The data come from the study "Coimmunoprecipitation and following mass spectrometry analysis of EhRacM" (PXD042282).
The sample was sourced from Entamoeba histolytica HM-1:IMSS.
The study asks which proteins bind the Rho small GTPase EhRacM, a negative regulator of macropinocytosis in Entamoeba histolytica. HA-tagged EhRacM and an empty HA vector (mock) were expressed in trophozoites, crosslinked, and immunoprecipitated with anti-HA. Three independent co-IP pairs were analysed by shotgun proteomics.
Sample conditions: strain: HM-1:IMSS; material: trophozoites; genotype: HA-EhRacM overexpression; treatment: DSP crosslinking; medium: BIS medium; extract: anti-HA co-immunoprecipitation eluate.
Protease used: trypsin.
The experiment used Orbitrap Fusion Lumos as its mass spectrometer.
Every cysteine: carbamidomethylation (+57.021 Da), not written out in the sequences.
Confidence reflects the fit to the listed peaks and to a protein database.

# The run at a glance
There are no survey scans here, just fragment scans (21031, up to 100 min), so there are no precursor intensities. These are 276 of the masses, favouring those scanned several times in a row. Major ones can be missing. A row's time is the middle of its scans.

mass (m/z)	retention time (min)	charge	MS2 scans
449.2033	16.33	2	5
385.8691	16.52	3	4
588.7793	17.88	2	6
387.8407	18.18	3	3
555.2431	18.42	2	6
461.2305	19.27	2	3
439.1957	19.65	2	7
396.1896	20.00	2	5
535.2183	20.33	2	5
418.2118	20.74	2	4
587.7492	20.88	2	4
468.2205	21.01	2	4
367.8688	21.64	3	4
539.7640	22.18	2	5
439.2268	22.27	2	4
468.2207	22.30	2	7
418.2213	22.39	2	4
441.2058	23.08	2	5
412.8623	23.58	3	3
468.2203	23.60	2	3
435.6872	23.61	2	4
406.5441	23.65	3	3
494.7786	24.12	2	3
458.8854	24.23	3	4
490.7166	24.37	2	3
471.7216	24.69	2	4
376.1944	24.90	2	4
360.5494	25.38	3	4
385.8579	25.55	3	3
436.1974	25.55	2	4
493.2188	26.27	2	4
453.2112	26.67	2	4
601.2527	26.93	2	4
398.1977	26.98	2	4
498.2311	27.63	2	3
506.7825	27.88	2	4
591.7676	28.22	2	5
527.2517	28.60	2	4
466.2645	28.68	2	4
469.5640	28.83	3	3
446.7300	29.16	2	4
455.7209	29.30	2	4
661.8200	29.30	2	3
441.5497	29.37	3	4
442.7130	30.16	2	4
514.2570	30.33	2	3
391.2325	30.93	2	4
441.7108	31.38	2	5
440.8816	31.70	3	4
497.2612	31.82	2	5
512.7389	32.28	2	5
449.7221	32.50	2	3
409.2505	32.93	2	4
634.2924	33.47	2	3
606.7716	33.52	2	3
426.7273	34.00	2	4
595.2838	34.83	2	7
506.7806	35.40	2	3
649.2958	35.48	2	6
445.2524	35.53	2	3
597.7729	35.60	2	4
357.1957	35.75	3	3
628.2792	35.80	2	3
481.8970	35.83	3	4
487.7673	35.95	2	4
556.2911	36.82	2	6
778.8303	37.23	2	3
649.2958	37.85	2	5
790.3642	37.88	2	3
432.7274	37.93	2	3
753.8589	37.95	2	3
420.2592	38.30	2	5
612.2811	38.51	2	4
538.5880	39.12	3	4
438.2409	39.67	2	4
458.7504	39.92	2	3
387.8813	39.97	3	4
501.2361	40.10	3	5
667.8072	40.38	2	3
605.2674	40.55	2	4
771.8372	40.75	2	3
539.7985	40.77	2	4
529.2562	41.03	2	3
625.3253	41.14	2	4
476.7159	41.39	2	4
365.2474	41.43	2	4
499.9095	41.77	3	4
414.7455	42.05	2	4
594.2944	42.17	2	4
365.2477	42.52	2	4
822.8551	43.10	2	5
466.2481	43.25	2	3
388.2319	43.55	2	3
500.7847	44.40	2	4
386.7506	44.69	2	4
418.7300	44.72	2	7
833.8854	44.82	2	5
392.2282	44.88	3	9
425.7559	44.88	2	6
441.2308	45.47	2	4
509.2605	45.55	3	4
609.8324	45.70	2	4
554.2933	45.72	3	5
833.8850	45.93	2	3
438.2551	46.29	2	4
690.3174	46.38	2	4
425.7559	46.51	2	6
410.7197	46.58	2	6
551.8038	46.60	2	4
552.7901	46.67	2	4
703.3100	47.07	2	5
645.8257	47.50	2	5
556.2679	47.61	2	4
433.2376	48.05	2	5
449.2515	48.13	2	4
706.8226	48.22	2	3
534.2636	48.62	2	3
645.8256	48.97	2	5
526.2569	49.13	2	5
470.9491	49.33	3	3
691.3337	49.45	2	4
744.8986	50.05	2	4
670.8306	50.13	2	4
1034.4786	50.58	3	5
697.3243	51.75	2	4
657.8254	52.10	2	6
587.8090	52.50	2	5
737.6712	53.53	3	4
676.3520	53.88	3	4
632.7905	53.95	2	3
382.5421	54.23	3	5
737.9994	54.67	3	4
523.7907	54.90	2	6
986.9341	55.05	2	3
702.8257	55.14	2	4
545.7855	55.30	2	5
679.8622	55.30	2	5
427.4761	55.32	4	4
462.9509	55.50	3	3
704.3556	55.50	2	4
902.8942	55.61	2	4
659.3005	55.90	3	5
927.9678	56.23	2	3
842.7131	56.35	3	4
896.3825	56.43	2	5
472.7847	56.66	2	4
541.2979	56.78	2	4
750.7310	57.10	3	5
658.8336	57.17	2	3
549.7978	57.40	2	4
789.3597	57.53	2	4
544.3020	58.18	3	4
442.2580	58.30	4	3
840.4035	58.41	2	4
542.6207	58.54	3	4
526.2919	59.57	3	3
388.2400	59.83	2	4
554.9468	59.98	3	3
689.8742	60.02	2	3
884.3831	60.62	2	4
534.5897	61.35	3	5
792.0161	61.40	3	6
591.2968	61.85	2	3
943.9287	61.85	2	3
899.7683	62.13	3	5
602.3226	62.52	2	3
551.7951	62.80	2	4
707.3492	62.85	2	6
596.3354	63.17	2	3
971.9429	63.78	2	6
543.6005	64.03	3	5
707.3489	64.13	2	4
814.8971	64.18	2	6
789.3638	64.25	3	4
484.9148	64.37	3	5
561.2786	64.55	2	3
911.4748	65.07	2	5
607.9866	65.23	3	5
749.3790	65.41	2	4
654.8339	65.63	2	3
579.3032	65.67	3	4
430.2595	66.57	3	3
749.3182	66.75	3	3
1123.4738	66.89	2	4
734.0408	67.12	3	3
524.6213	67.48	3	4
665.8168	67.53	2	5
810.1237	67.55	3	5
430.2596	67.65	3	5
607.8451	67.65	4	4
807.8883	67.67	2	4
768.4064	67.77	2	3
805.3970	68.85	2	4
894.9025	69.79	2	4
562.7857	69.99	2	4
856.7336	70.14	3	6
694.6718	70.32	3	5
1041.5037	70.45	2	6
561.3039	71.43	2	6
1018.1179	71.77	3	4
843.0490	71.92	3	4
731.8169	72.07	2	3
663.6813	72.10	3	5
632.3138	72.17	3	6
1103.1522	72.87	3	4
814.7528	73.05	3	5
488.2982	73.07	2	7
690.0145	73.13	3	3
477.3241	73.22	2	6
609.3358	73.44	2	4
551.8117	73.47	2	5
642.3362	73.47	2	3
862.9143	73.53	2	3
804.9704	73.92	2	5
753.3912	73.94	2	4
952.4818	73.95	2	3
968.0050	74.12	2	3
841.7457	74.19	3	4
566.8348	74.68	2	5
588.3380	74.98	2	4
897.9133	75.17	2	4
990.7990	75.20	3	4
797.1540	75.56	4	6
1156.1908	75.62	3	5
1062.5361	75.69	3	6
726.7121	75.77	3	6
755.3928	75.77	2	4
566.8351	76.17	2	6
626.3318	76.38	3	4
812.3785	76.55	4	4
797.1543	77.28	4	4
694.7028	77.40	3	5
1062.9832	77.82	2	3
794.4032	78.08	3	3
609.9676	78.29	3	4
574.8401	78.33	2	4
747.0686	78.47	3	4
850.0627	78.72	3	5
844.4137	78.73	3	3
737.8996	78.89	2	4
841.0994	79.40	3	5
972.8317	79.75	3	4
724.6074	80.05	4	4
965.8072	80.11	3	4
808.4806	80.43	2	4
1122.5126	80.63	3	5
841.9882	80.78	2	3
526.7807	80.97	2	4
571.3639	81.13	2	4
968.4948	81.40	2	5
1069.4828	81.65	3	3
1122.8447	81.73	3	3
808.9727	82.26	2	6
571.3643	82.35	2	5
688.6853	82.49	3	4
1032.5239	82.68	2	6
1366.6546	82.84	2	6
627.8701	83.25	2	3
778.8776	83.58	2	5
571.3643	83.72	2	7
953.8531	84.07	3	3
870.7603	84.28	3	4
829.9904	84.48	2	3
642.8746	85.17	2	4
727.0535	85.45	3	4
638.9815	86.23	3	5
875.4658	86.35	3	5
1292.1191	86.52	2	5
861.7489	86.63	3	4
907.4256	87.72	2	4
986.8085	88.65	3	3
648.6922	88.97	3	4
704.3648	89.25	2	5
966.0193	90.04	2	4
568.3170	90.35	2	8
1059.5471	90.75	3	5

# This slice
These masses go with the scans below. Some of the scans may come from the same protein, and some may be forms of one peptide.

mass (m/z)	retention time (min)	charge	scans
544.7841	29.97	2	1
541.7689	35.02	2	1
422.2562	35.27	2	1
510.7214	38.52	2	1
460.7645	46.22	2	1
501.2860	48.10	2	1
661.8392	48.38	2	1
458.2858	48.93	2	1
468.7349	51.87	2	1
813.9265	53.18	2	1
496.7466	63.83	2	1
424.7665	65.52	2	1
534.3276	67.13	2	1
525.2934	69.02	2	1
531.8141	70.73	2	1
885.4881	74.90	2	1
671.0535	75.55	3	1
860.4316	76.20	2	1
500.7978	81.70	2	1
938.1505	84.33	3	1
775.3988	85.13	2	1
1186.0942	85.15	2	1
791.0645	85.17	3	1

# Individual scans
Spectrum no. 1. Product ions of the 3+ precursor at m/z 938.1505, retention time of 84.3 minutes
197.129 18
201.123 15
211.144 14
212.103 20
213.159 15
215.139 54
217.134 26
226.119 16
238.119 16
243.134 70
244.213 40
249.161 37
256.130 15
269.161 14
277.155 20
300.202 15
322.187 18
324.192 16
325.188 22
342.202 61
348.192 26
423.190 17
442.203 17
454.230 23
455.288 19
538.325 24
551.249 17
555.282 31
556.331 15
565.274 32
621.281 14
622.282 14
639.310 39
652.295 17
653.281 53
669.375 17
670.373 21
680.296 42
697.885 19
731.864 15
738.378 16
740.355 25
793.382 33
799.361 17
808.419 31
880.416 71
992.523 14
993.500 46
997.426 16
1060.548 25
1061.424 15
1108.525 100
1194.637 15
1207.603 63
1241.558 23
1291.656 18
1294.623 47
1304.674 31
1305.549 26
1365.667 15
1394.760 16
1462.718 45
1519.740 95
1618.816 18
Proposed sequence: EIVITPLNENAVGPASVDLSLDNEFR [99%]
Peak labels:
mz,ion
201.123,int. LS
211.144,int. PL
213.159,int. IV
215.139,a2
226.119,y3²⁺
238.119,int. PAS-H2O
243.134,b2
256.130,int. PAS
322.187,y2
324.192,b3-H2O
325.188,int. PLN
342.202,b3
454.230,int. PLNE
455.288,b4
538.325,b5-H2O
556.331,b5
565.274,y4
639.310,y11-NH3²⁺
680.296,y5
731.864,y13²⁺
793.382,y6
880.416,y7
992.523,b9-NH3
993.500,y8
1108.525,y9
1194.637,b11
1207.603,y10
1294.623,y11
1365.667,y12
1462.718,y13
1519.740,y14
1618.816,y15

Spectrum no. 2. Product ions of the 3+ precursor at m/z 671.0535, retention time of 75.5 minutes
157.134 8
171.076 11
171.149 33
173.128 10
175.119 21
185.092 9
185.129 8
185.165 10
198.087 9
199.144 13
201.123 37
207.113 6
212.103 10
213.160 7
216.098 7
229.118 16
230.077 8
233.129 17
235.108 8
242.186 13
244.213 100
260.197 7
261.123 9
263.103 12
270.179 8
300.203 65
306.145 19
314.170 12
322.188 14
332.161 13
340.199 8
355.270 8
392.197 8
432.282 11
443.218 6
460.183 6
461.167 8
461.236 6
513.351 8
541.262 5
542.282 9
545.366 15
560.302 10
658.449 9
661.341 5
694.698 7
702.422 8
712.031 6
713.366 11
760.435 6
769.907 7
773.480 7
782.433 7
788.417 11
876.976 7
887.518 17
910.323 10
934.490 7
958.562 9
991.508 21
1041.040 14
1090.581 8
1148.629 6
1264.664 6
Proposed sequence: IKIPNLTDGTANDIITAIK [90%]
Peak labels:
mz,ion
242.186,b2
260.197,y2
355.270,b3
432.282,y4
545.366,y5
658.449,y6
773.480,y7
876.976,y17-NH3²⁺
887.518,y8
958.562,y9

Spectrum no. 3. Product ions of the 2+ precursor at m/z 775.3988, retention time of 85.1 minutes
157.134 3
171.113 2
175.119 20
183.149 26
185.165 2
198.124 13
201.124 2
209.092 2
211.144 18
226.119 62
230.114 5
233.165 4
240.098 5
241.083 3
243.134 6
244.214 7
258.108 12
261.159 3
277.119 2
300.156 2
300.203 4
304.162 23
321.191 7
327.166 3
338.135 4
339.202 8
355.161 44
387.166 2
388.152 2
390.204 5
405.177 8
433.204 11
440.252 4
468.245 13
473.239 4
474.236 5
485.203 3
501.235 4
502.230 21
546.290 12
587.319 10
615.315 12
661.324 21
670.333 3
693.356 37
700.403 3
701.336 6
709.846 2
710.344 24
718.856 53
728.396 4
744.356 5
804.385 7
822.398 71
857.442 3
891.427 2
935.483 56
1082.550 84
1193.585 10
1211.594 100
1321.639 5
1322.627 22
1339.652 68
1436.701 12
Proposed sequence: LPQEFIEFLEER [99%]
Peak labels:
mz,ion
175.119,y1
183.149,a2
198.124,int. PQ-CO
211.144,b2
226.119,int. PQ
230.114,int. QE-CO
233.165,int. FI-CO
240.098,int. QE-H2O
243.134,int. IE
258.108,int. QE
261.159,int. FI
277.119,int. EF
304.162,y2
321.191,b3-H2O
339.202,b3
355.161,int. PQE
387.166,int. QEF-H2O
390.204,int. EFI
405.177,int. QEF
433.204,y3
440.252,a4
468.245,b4
502.230,int. PQEF
546.290,y4
587.319,a5
615.315,b5
661.324,y10-H2O²⁺
670.333,y10²⁺
693.356,y5
700.403,a6
709.846,y11-H2O²⁺
710.344,y11-NH3²⁺
718.856,y11²⁺
728.396,b6
744.356,int. PQEFIE
804.385,y6-H2O
822.398,y6
857.442,b7
935.483,y7
1082.550,y8
1193.585,y9-H2O
1211.594,y9
1321.639,y10-H2O
1322.627,y10-NH3
1339.652,y10
1436.701,y11

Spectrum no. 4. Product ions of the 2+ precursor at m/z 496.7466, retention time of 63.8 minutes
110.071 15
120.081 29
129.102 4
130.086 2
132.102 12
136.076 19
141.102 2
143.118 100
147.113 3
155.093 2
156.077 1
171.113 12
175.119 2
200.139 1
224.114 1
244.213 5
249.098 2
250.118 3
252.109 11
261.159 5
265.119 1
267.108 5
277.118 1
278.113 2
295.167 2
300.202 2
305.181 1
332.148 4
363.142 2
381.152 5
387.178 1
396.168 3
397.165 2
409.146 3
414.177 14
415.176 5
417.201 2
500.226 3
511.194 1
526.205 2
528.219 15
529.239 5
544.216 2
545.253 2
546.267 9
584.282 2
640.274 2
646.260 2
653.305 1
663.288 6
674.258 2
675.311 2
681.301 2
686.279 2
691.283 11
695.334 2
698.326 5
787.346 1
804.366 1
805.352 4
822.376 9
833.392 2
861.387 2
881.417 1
Proposed sequence: GIFEHNYL [99%]
Peak labels:
mz,ion
110.071,immonium H
120.081,immonium F
132.102,y1
136.076,immonium Y
143.118,a2
171.113,b2
224.114,int. HN-CO
249.098,int. EH-H2O
250.118,int. NY-CO
252.109,int. HN
261.159,int. IF
267.108,int. EH
277.118,int. FE
278.113,int. NY
295.167,y2
363.142,int. EHN-H2O
381.152,int. EHN
396.168,int. FEH-H2O
414.177,int. FEH
415.176,int. HNY
528.219,int. FEHN
529.239,y4-NH3
544.216,int. EHNY
546.267,y4
584.282,b5
675.311,y5
681.301,b6-NH3
698.326,b6
804.366,y6-H2O
805.352,y6-NH3
822.376,y6
833.392,a7
861.387,b7

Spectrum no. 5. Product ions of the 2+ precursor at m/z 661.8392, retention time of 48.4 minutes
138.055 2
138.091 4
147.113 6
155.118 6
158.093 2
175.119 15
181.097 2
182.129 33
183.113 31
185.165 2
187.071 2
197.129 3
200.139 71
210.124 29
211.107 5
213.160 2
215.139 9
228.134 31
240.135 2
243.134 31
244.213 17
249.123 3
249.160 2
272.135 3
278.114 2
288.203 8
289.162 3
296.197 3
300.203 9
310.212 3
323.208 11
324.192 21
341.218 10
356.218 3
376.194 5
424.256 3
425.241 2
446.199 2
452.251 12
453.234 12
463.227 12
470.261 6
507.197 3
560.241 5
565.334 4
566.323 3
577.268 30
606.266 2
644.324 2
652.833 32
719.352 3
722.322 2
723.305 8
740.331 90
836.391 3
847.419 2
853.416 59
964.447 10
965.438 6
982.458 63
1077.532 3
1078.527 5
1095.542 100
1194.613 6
Proposed sequence: QVLEIYNSSNR [99%]
Peak labels:
mz,ion
158.093,y1-NH3
175.119,y1
185.165,int. VL-CO
200.139,a2
210.124,b2-H2O
211.107,b2-NH3
213.160,int. VL
215.139,int. LE-CO
228.134,b2
243.134,int. LE
272.135,y2-NH3
278.114,int. YN
289.162,y2
323.208,b3-H2O
324.192,b3-NH3
341.218,b3
356.218,int. LEI
376.194,y3
446.199,y4-NH3
452.251,b4-H2O
453.234,b4-NH3
463.227,y4
470.261,b4
560.241,y5-NH3
565.334,b5-H2O
566.323,b5-NH3
577.268,y5
652.833,p-H2O²⁺
722.322,y6-H2O
723.305,y6-NH3
740.331,y6
836.391,y7-NH3
853.416,y7
964.447,y8-H2O
965.438,y8-NH3
982.458,y8
1077.532,y9-H2O
1095.542,y9
1194.613,y10

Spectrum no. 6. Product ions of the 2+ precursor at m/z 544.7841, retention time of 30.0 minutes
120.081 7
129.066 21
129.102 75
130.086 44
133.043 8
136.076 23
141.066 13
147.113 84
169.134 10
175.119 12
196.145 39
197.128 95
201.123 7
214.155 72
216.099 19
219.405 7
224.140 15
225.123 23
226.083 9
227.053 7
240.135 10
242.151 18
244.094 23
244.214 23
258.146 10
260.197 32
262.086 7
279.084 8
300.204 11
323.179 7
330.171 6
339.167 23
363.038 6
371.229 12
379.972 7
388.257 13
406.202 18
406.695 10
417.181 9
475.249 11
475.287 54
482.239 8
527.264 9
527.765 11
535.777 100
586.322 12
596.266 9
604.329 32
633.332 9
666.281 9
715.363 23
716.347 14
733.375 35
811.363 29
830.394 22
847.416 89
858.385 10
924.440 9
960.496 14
Proposed sequence: QLNEESQIK [99%]
Peak labels:
mz,ion
129.102,y1-H2O
130.086,y1-NH3
147.113,y1
214.155,a2
216.099,int. SQ
224.140,b2-H2O
225.123,b2-NH3
226.083,int. NE-H2O
242.151,b2
244.094,int. NE
260.197,y2
339.167,b3-NH3
371.229,y3-NH3
388.257,y3
475.287,y4
535.777,p-H2O²⁺
586.322,y5-H2O
596.266,b5-H2O
604.329,y5
715.363,y6-H2O
716.347,y6-NH3
733.375,y6
811.363,b7-H2O
830.394,y7-NH3
847.416,y7
924.440,b8-H2O
960.496,y8

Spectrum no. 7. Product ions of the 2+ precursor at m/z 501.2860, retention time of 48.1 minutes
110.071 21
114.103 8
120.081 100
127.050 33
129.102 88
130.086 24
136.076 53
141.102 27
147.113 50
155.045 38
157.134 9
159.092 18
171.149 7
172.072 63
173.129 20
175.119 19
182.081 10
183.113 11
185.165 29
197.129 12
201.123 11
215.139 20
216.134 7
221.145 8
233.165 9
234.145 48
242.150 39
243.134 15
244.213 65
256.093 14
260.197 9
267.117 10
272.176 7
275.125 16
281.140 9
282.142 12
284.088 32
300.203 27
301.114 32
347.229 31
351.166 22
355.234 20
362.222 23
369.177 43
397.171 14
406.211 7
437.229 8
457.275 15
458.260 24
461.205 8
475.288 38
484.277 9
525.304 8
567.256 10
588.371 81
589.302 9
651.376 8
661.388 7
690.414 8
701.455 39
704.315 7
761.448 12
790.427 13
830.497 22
Proposed sequence: GNELIQISK [99%]
Peak labels:
mz,ion
129.102,y1-H2O
130.086,y1-NH3
147.113,y1
155.045,b2-NH3
172.072,b2
216.134,y2-H2O
234.145,y2
284.088,b3-NH3
301.114,b3
347.229,y3
355.234,int. LIQ
397.171,b4-NH3
457.275,y4-H2O
458.260,y4-NH3
475.288,y4
484.277,int. ELIQ
588.371,y5
701.455,y6
830.497,y7

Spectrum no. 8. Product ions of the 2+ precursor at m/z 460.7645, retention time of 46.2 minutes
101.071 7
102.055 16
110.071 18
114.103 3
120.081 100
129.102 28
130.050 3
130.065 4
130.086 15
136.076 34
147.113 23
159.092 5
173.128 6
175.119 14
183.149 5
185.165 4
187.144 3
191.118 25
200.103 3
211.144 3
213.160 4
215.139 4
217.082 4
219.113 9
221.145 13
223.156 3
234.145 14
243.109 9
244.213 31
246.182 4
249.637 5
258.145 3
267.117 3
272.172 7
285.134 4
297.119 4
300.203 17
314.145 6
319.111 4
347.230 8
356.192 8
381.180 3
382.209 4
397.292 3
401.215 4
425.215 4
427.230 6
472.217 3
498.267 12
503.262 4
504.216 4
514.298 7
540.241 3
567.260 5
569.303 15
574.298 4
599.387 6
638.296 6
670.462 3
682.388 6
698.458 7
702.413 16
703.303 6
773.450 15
Proposed sequence: FANQLLSK [99%]
Peak labels:
mz,ion
101.071,immonium Q
120.081,immonium F
129.102,y1-H2O
130.086,y1-NH3
147.113,y1
191.118,a2
219.113,b2
234.145,y2
314.145,int. ANQ
347.230,y3
356.192,int. NQL
427.230,int. ANQL
574.298,b5
702.413,y6
773.450,y7

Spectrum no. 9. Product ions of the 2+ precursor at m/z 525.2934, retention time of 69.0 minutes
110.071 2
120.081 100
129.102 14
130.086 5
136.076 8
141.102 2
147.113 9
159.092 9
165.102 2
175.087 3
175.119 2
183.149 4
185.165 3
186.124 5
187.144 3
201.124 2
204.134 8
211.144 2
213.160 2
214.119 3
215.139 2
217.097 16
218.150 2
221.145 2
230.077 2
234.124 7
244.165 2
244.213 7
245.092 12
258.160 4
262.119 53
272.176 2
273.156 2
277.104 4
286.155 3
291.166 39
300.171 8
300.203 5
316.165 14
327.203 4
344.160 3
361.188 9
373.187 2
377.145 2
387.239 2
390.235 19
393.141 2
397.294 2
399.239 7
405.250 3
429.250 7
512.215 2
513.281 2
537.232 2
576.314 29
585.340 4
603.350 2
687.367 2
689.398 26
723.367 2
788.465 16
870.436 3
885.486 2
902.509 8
Proposed sequence: FNVLWVSGK [99%]
Peak labels:
mz,ion
120.081,immonium F
129.102,y1-H2O
130.086,y1-NH3
147.113,y1
159.092,immonium W
185.165,int. VL-CO
186.124,y2-H2O
204.134,y2
213.160,int. VL
214.119,int. NV
234.124,a2
245.092,b2-NH3
258.160,int. WV-CO
262.119,b2
272.176,int. LW-CO
273.156,y3-H2O
286.155,int. WV
291.166,y3
300.171,int. LW
327.203,int. NVL
344.160,b3-NH3
361.188,b3
373.187,int. WVS
390.235,y4
399.239,int. VLW
513.281,int. NVLW
576.314,y5
689.398,y6
788.465,y7
885.486,y8-NH3
902.509,y8

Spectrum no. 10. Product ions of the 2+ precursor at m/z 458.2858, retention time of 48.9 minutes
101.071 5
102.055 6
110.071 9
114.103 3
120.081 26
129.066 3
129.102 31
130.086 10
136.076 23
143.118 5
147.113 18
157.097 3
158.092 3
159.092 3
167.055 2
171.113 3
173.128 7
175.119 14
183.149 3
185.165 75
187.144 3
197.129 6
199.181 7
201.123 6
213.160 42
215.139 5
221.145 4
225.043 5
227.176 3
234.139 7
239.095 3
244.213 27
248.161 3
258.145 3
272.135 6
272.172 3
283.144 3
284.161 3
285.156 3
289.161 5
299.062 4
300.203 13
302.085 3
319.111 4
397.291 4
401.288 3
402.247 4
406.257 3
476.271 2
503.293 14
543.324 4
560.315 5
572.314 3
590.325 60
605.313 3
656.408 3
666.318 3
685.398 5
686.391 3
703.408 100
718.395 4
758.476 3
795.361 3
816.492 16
Proposed sequence: VLLSTLNR [99%]
Peak labels:
mz,ion
158.092,y1-NH3
173.128,int. LS-CO
175.119,y1
185.165,a2
187.144,int. TL-CO
197.129,int. TL-H2O
199.181,int. LL-CO
201.123,int. LS
213.160,b2
215.139,int. TL
227.176,int. LL
272.135,y2-NH3
289.161,y2
402.247,y3
503.293,y4
572.314,y5-H2O
590.325,y5
685.398,y6-H2O
703.408,y6
816.492,y7

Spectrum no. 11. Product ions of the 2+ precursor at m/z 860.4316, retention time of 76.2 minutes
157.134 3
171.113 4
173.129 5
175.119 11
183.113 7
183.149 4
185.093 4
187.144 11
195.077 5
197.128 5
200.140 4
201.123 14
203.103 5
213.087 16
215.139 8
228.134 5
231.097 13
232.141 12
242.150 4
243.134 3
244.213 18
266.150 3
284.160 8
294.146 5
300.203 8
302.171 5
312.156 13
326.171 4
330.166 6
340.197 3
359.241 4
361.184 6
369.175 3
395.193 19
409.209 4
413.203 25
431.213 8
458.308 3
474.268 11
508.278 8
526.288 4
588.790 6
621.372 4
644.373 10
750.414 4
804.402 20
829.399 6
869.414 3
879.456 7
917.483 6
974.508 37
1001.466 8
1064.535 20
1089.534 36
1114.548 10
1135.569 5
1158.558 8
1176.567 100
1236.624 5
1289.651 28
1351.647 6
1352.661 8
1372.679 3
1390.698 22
Proposed sequence: ETVTLSN(deam)GICGLLEGR [99%]
Peak labels:
mz,ion
171.113,int. GI
173.129,int. TV-CO
175.119,y1
183.113,int. TV-H2O
187.144,int. TL-CO
197.128,int. TL-H2O
201.123,int. TV
203.103,a2
213.087,b2-H2O
215.139,int. TL
231.097,b2
232.141,y2
243.134,int. LE
302.171,a3
312.156,b3-H2O
330.166,b3
361.184,y3
413.203,b4-H2O
431.213,b4
474.268,y4
526.288,b5-H2O
588.790,y11²⁺
644.373,y6
804.402,y7
917.483,y8
974.508,y9
1089.534,y10
1158.558,y11-H2O
1176.567,y11
1289.651,y12
1372.679,y13-H2O
1390.698,y13

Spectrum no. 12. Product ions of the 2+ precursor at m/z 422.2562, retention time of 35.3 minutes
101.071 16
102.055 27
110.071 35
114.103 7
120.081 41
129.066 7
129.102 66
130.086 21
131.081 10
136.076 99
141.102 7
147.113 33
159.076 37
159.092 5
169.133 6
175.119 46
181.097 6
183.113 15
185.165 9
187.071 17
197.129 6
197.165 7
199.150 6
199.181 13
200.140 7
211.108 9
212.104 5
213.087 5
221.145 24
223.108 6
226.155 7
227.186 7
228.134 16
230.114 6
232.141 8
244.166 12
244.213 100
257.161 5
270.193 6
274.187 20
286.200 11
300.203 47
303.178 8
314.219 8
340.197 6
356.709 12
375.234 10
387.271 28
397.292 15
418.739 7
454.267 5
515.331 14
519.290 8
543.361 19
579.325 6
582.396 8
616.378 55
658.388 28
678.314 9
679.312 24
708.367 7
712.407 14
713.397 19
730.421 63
Proposed sequence: INTQIVR [99%]
Peak labels:
mz,ion
101.071,immonium Q
175.119,y1
200.140,a2
211.108,b2-NH3
228.134,b2
257.161,y2-NH3
274.187,y2
356.709,y6-H2O²⁺
387.271,y3
515.331,y4
616.378,y5
712.407,y6-H2O
713.397,y6-NH3
730.421,y6

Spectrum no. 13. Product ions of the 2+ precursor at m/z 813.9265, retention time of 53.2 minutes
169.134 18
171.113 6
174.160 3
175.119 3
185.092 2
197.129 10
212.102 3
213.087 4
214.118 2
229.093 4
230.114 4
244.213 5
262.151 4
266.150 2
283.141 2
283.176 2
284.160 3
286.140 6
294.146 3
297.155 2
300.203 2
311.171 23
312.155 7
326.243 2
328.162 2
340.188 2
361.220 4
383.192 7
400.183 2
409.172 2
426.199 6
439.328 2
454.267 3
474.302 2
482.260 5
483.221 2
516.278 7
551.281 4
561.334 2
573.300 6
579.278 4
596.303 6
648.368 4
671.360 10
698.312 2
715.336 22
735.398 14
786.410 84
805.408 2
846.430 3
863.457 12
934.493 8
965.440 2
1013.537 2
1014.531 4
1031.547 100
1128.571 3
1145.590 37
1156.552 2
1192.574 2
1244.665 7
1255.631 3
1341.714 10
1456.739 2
Proposed sequence: GIDPVNPAQSSSIVSR [99%]
Peak labels:
mz,ion
169.134,int. PV-CO
171.113,b2
175.119,y1
185.092,int. DP-CO
197.129,int. PV
212.102,int. NP
213.087,int. DP
214.118,int. VN
262.151,y2
283.141,int. NPA
286.140,b3
297.155,int. PAQ
311.171,int. PVN
312.155,int. DPV
361.220,y3
383.192,b4
426.199,int. DPVN
454.267,a5
474.302,y4
482.260,b5
516.278,y10²⁺
561.334,y5
573.300,y11²⁺
579.278,b6-NH3
596.303,b6
648.368,y6
671.360,y13²⁺
735.398,y7
805.408,p-NH3²⁺
846.430,y8-NH3
863.457,y8
934.493,y9
1013.537,y10-H2O
1031.547,y10
1128.571,y11-NH3
1145.590,y11
1244.665,y12
1341.714,y13
1456.739,y14

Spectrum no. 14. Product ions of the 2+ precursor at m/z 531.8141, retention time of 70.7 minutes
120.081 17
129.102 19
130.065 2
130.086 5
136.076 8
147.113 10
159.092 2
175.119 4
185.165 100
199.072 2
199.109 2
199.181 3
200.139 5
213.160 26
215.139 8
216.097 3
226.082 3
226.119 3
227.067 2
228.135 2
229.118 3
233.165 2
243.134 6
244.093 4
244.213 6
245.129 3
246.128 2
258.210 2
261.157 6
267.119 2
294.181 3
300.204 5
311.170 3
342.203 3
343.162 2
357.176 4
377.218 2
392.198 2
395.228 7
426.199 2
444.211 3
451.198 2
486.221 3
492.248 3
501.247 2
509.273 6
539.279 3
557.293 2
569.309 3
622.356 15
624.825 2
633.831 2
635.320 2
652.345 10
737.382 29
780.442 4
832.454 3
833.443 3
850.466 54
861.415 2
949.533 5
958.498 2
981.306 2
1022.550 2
Proposed sequence: LVIDLNTFK [99%]
Peak labels:
mz,ion
120.081,immonium F
129.102,y1-H2O
130.086,y1-NH3
147.113,y1
185.165,a2
200.139,int. LN-CO
213.160,b2
216.097,int. NT
228.135,int. LN
229.118,int. ID
294.181,y2
342.203,int. IDL
343.162,int. DLN
377.218,y3-H2O
395.228,y3
444.211,int. DLNT
492.248,y4-NH3
509.273,y4
622.356,y5
737.382,y6
832.454,y7-H2O
833.443,y7-NH3
850.466,y7
949.533,y8

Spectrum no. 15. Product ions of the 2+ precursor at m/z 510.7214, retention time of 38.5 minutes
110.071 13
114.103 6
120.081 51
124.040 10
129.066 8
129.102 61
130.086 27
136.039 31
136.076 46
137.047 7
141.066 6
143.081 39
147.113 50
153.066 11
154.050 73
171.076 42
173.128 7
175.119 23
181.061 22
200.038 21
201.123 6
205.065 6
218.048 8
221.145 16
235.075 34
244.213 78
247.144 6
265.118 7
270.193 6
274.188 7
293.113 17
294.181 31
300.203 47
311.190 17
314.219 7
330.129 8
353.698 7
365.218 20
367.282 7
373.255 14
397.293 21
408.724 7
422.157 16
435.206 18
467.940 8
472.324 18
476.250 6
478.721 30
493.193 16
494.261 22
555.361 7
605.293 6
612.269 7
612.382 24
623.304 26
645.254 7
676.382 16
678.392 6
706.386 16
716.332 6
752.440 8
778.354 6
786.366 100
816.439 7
Proposed sequence: SM(ox)YEEAFK [99%]
Peak labels:
mz,ion
120.081,immonium F
129.102,y1-H2O
130.086,y1-NH3
136.076,immonium Y
147.113,y1
171.076,b2-CH4SO
235.075,b2
294.181,y2
330.129,int. EEA
365.218,y3
422.157,int. YEE
476.250,y4-H2O
478.721,p-CH4SO²⁺
493.193,int. YEEA
494.261,y4
605.293,y5-H2O
623.304,y5
786.366,y6

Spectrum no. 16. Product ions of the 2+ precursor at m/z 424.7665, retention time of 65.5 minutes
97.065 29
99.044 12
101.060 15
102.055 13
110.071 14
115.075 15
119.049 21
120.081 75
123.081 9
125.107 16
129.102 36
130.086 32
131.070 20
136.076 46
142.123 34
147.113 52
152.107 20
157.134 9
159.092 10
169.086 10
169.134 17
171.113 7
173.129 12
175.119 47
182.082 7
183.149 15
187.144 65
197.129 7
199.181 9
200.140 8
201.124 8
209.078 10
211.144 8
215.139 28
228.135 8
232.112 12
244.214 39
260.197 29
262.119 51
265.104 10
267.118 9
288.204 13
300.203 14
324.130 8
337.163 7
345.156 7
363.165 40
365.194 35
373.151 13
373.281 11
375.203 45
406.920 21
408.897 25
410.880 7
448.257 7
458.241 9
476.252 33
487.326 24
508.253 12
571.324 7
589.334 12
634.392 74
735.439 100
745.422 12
Proposed sequence: LTFNLIK [99%]
Peak labels:
mz,ion
120.081,immonium F
129.102,y1-H2O
130.086,y1-NH3
147.113,y1
187.144,a2
197.129,b2-H2O
215.139,b2
260.197,y2
345.156,int. TFN-H2O
363.165,int. TFN
373.281,y3
375.203,int. FNL
448.257,a4
458.241,b4-H2O
476.252,b4
487.326,y4
571.324,b5-H2O
589.334,b5
634.392,y5
735.439,y6

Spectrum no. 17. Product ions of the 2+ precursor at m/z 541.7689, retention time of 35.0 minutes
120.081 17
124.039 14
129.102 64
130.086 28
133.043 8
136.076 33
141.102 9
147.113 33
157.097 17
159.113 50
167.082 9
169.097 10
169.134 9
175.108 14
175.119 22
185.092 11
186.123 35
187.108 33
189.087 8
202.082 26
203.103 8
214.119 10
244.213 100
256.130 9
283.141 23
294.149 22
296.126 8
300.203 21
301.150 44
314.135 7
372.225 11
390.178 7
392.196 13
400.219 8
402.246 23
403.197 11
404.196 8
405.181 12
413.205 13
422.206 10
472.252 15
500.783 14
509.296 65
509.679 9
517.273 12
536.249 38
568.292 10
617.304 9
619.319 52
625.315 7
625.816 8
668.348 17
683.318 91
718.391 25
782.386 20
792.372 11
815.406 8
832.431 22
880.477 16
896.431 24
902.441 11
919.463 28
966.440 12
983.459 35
Proposed sequence: VSNVFNQM(ox)K [99%]
Peak labels:
mz,ion
120.081,immonium F
129.102,y1-H2O
130.086,y1-NH3
147.113,y1
159.113,a2
169.097,b2-H2O
187.108,b2
283.141,b3-H2O
294.149,y2
301.150,b3
372.225,a4
390.178,int. FNQ
400.219,b4
404.196,y3-H2O
405.181,y3-NH3
422.206,y3
472.252,y4-CH4SO
536.249,y4
619.319,y5-CH4SO
683.318,y5
718.391,y6-CH4SO
782.386,y6
832.431,y7-CH4SO
896.431,y7
919.463,y8-CH4SO
966.440,y8-NH3
983.459,y8

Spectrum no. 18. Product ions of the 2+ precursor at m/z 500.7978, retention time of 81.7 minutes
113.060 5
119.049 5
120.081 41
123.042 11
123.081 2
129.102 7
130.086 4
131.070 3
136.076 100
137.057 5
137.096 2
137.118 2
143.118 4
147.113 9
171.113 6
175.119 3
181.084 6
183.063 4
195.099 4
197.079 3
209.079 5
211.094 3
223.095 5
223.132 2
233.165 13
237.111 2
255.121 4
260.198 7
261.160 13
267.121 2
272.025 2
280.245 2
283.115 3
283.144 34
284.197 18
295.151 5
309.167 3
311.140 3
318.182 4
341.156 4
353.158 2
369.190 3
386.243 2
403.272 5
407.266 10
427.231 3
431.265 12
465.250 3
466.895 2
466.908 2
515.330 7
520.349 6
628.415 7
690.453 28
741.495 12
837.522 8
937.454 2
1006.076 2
Proposed sequence: YFGILFIK [99%]
Peak labels:
mz,ion
120.081,immonium F
129.102,y1-H2O
130.086,y1-NH3
136.076,immonium Y
143.118,int. GI-CO
147.113,y1
171.113,int. GI
233.165,int. LF-CO
260.198,y2
261.160,int. LF
283.144,a2
284.197,int. GIL
311.140,b2
318.182,int. FGI
407.266,y3
431.265,int. FGIL
520.349,y4
690.453,y6
837.522,y7

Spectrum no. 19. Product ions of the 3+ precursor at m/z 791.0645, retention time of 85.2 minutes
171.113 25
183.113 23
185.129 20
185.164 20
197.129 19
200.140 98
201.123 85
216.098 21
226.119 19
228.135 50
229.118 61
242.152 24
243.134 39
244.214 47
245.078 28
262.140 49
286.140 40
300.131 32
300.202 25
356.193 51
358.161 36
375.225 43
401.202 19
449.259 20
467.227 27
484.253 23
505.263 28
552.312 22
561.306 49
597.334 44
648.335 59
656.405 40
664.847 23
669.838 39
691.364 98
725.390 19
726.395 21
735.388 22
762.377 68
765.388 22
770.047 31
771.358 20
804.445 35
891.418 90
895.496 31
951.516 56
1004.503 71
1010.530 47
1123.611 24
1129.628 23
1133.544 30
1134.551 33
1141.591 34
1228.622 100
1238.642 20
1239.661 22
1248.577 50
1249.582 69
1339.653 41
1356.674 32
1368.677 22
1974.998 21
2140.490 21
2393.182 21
Proposed sequence: AIGNQIQGIDIDEIENSWLDK [99%]
Peak labels:
mz,ion
185.129,b2
242.152,b3
262.140,y2
286.140,int. GID
300.131,int. GNQ
356.193,b4
358.161,int. IDE
375.225,y3
467.227,b5-NH3
484.253,b5
561.306,y4
597.334,b6
648.335,y5
725.390,b7
762.377,y6
765.388,b8-NH3
891.418,y7
895.496,b9
1004.503,y8
1010.530,b10
1123.611,b11
1133.544,y9
1134.551,y9 isotope
1238.642,b12
1248.577,y10
1249.582,y10 isotope

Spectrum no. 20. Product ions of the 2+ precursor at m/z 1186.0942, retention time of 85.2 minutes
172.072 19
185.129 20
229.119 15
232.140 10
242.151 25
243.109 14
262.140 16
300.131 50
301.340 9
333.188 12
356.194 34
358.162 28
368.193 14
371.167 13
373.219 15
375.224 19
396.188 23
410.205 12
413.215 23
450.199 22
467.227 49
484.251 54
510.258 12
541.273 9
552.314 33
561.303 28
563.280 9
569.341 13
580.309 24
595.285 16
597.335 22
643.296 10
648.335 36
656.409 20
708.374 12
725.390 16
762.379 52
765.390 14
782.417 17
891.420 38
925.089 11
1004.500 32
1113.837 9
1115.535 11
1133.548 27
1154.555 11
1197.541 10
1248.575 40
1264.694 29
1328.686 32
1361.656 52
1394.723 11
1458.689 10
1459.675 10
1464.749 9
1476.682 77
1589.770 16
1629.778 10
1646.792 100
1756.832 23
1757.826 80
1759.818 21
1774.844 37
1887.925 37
The same neutral mass as scan 19, at another charge and at about the same time. Shared peaks include scan 19's y3, y4, y5, y6, y7, y8, y9 and y10.
Proposed sequence: AIGNQIQGIDIDEIENSWLDK [99%]
Peak labels:
mz,ion
172.072,int. GN
185.129,b2
229.119,int. ID
242.151,b3
243.109,int. NQ
262.140,y2
300.131,int. GNQ
356.194,b4
358.162,int. IDE
375.224,y3
413.215,int. IGNQ
467.227,b5-NH3
484.251,b5
561.303,y4
569.341,a6
580.309,b6-NH3
597.335,b6
648.335,y5
708.374,b7-NH3
725.390,b7
762.379,y6
765.390,b8-NH3
782.417,b8
891.420,y7
1004.500,y8
1115.535,y9-H2O
1133.548,y9
1248.575,y10
1361.656,y11
1476.682,y12
1589.770,y13
1629.778,y14-NH3
1646.792,y14
1756.832,y15-H2O
1757.826,y15-NH3
1774.844,y15
1887.925,y16

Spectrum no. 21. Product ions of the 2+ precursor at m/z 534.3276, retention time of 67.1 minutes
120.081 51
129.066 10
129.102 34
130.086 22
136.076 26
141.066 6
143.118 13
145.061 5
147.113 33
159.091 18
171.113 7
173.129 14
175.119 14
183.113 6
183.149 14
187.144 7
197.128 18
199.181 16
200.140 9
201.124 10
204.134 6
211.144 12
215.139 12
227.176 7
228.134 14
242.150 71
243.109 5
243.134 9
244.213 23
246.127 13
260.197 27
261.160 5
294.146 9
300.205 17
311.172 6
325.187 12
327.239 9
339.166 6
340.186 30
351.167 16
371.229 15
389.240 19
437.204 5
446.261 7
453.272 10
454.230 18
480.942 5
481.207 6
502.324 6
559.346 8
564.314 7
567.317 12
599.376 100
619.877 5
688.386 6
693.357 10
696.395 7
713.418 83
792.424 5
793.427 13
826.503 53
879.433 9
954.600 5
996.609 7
Proposed sequence: AGLLNPIELK [99%]
Peak labels:
mz,ion
129.066,b2
129.102,y1-H2O
130.086,y1-NH3
143.118,int. GL-CO
147.113,y1
171.113,int. GL
183.149,int. PI-CO
199.181,int. LL-CO
200.140,int. LN-CO
211.144,int. PI
215.139,int. IE-CO
227.176,int. LL
228.134,int. LN
242.150,b3
243.134,int. IE
260.197,y2
325.187,int. LNP
340.186,int. PIE
371.229,y3-H2O
389.240,y3
453.272,int. PIEL
454.230,int. NPIE
502.324,y4
599.376,y5
696.395,y6-NH3
713.418,y6
826.503,y7
996.609,y9

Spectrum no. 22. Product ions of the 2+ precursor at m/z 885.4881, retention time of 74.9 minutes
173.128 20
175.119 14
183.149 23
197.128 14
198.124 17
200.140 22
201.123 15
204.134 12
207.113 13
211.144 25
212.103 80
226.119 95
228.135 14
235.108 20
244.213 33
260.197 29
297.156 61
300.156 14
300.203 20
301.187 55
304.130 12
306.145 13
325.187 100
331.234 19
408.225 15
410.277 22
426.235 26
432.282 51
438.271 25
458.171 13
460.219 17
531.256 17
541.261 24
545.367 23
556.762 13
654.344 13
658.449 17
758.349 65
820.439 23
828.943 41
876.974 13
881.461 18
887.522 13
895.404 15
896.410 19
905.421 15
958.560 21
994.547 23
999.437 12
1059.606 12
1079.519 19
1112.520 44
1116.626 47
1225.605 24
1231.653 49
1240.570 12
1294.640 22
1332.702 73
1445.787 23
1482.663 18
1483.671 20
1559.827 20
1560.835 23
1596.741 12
Compared with scan 2, the neutral mass is about 241.18 Da lighter. Shared peaks include scan 2's y2, y4, y5, y6, y8 and y9.
Proposed sequence: IPNLTDGTANDIITAIK [99%]
Peak labels:
mz,ion
183.149,a2
200.140,int. NL-CO
211.144,b2
212.103,int. PN
228.135,int. NL
260.197,y2
325.187,b3
331.234,y3
410.277,a4
432.282,y4
438.271,b4
541.261,int. PNLTD
545.367,y5
654.344,b6
658.449,y6
820.439,y16-NH3²⁺
828.943,y16²⁺
876.974,p-NH3²⁺
887.522,y8
958.560,y9
1059.606,y10
1112.520,b11
1116.626,y11
1225.605,b12
1231.653,y12
1332.702,y13
1445.787,y14
1559.827,y15
1560.835,y15 isotope
Likely interfering peptide: LSPQAYAIDVLNQCALHPEACPGK (3+), giving b2 201.123, y2 204.134, y3 301.187, b4 426.235, y7 758.349, y8 895.404

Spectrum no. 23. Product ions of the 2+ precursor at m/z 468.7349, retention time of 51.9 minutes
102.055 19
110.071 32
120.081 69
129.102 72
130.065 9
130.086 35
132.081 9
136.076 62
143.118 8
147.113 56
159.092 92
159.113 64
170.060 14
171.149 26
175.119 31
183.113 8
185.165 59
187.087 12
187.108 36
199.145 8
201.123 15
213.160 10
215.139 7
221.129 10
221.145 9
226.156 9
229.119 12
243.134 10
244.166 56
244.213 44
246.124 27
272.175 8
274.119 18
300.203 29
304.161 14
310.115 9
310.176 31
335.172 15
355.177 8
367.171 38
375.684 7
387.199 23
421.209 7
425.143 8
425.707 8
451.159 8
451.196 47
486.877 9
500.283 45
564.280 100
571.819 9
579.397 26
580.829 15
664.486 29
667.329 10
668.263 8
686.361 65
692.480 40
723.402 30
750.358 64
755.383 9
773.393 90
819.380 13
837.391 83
Proposed sequence: VSWLM(ox)ER [99%]
Peak labels:
mz,ion
102.055,immonium E
159.092,immonium W
159.113,a2
175.119,y1
187.108,b2
304.161,y2
355.177,b3-H2O
367.171,y5-NH3²⁺
375.684,y5²⁺
387.199,y3-CH4SO
451.196,y3
500.283,y4-CH4SO
564.280,y4
686.361,y5-CH4SO
750.358,y5
773.393,y6-CH4SO
819.380,y6-H2O
837.391,y6

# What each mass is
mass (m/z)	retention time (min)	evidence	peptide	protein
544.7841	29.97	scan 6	QLNEESQIK	Pep3/Vps18 beta-propeller domain-containing protein (C4M5P4)
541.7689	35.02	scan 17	VSNVFNQM(ox)K	Pep3/Vps18 beta-propeller domain-containing protein (C4M5P4)
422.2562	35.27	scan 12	INTQIVR	Pep3/Vps18 beta-propeller domain-containing protein (C4M5P4)
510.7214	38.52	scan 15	SM(ox)YEEAFK	Pep3/Vps18 beta-propeller domain-containing protein (C4M5P4)
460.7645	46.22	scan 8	FANQLLSK	Pep3/Vps18 beta-propeller domain-containing protein (C4M5P4)
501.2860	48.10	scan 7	GNELIQISK	Pep3/Vps18 beta-propeller domain-containing protein (C4M5P4)
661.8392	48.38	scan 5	QVLEIYNSSNR	Deoxycytidine triphosphate deaminase, putative (C4M472)
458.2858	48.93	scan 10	VLLSTLNR	Pep3/Vps18 beta-propeller domain-containing protein (C4M5P4)
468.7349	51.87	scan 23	VSWLM(ox)ER	Pep3/Vps18 beta-propeller domain-containing protein (C4M5P4)
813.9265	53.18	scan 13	GIDPVNPAQSSSIVSR	Pep3/Vps18 beta-propeller domain-containing protein (C4M5P4)
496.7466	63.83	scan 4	GIFEHNYL	Deoxycytidine triphosphate deaminase, putative (C4M472)
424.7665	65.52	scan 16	LTFNLIK	Pep3/Vps18 beta-propeller domain-containing protein (C4M5P4)
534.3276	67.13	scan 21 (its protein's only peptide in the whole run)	AGLLNPIELK	RRM domain-containing protein (C4LUE0) (rests on one peptide)
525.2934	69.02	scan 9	FNVLWVSGK	Pep3/Vps18 beta-propeller domain-containing protein (C4M5P4)
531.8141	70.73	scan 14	LVIDLNTFK	Pep3/Vps18 beta-propeller domain-containing protein (C4M5P4)
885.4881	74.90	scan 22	IPNLTDGTANDIITAIK	Pep3/Vps18 beta-propeller domain-containing protein (C4M5P4)
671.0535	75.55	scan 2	IKIPNLTDGTANDIITAIK	Pep3/Vps18 beta-propeller domain-containing protein (C4M5P4)
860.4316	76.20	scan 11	ETVTLSN(deam)GICGLLEGR	Deoxycytidine triphosphate deaminase, putative (C4M472)
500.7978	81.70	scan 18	YFGILFIK	Pep3/Vps18 beta-propeller domain-containing protein (C4M5P4)
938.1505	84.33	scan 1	EIVITPLNENAVGPASVDLSLDNEFR	Deoxycytidine triphosphate deaminase, putative (C4M472)
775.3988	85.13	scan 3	LPQEFIEFLEER	Pep3/Vps18 beta-propeller domain-containing protein (C4M5P4)
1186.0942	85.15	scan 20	AIGNQIQGIDIDEIENSWLDK	Pep3/Vps18 beta-propeller domain-containing protein (C4M5P4)
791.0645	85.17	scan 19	AIGNQIQGIDIDEIENSWLDK	Pep3/Vps18 beta-propeller domain-containing protein (C4M5P4)

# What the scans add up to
- Scans 1, 4, 5 and 11: 4 peptides of Deoxycytidine triphosphate deaminase, putative (EHI_140240, C4M472). These scans cover residues 17-42, 88-103, 128-138 and 164-171 of its 171 residues.
- Scans 2, 3, 6, 7, 8, 9, 10, 12, 13, 14, 15, 16, 17, 18, 19, 20, 22 and 23: 17 peptides of Pep3/Vps18 beta-propeller domain-containing protein (EHI_040650, C4M5P4). These scans cover residues 345-365, 401-407, 448-466, 480-487, 492-500, 585-593, 596-611, 618-626, 729-737, 764-772, 785-791, 817-831, 853-872 and 896-903 of its 1225 residues.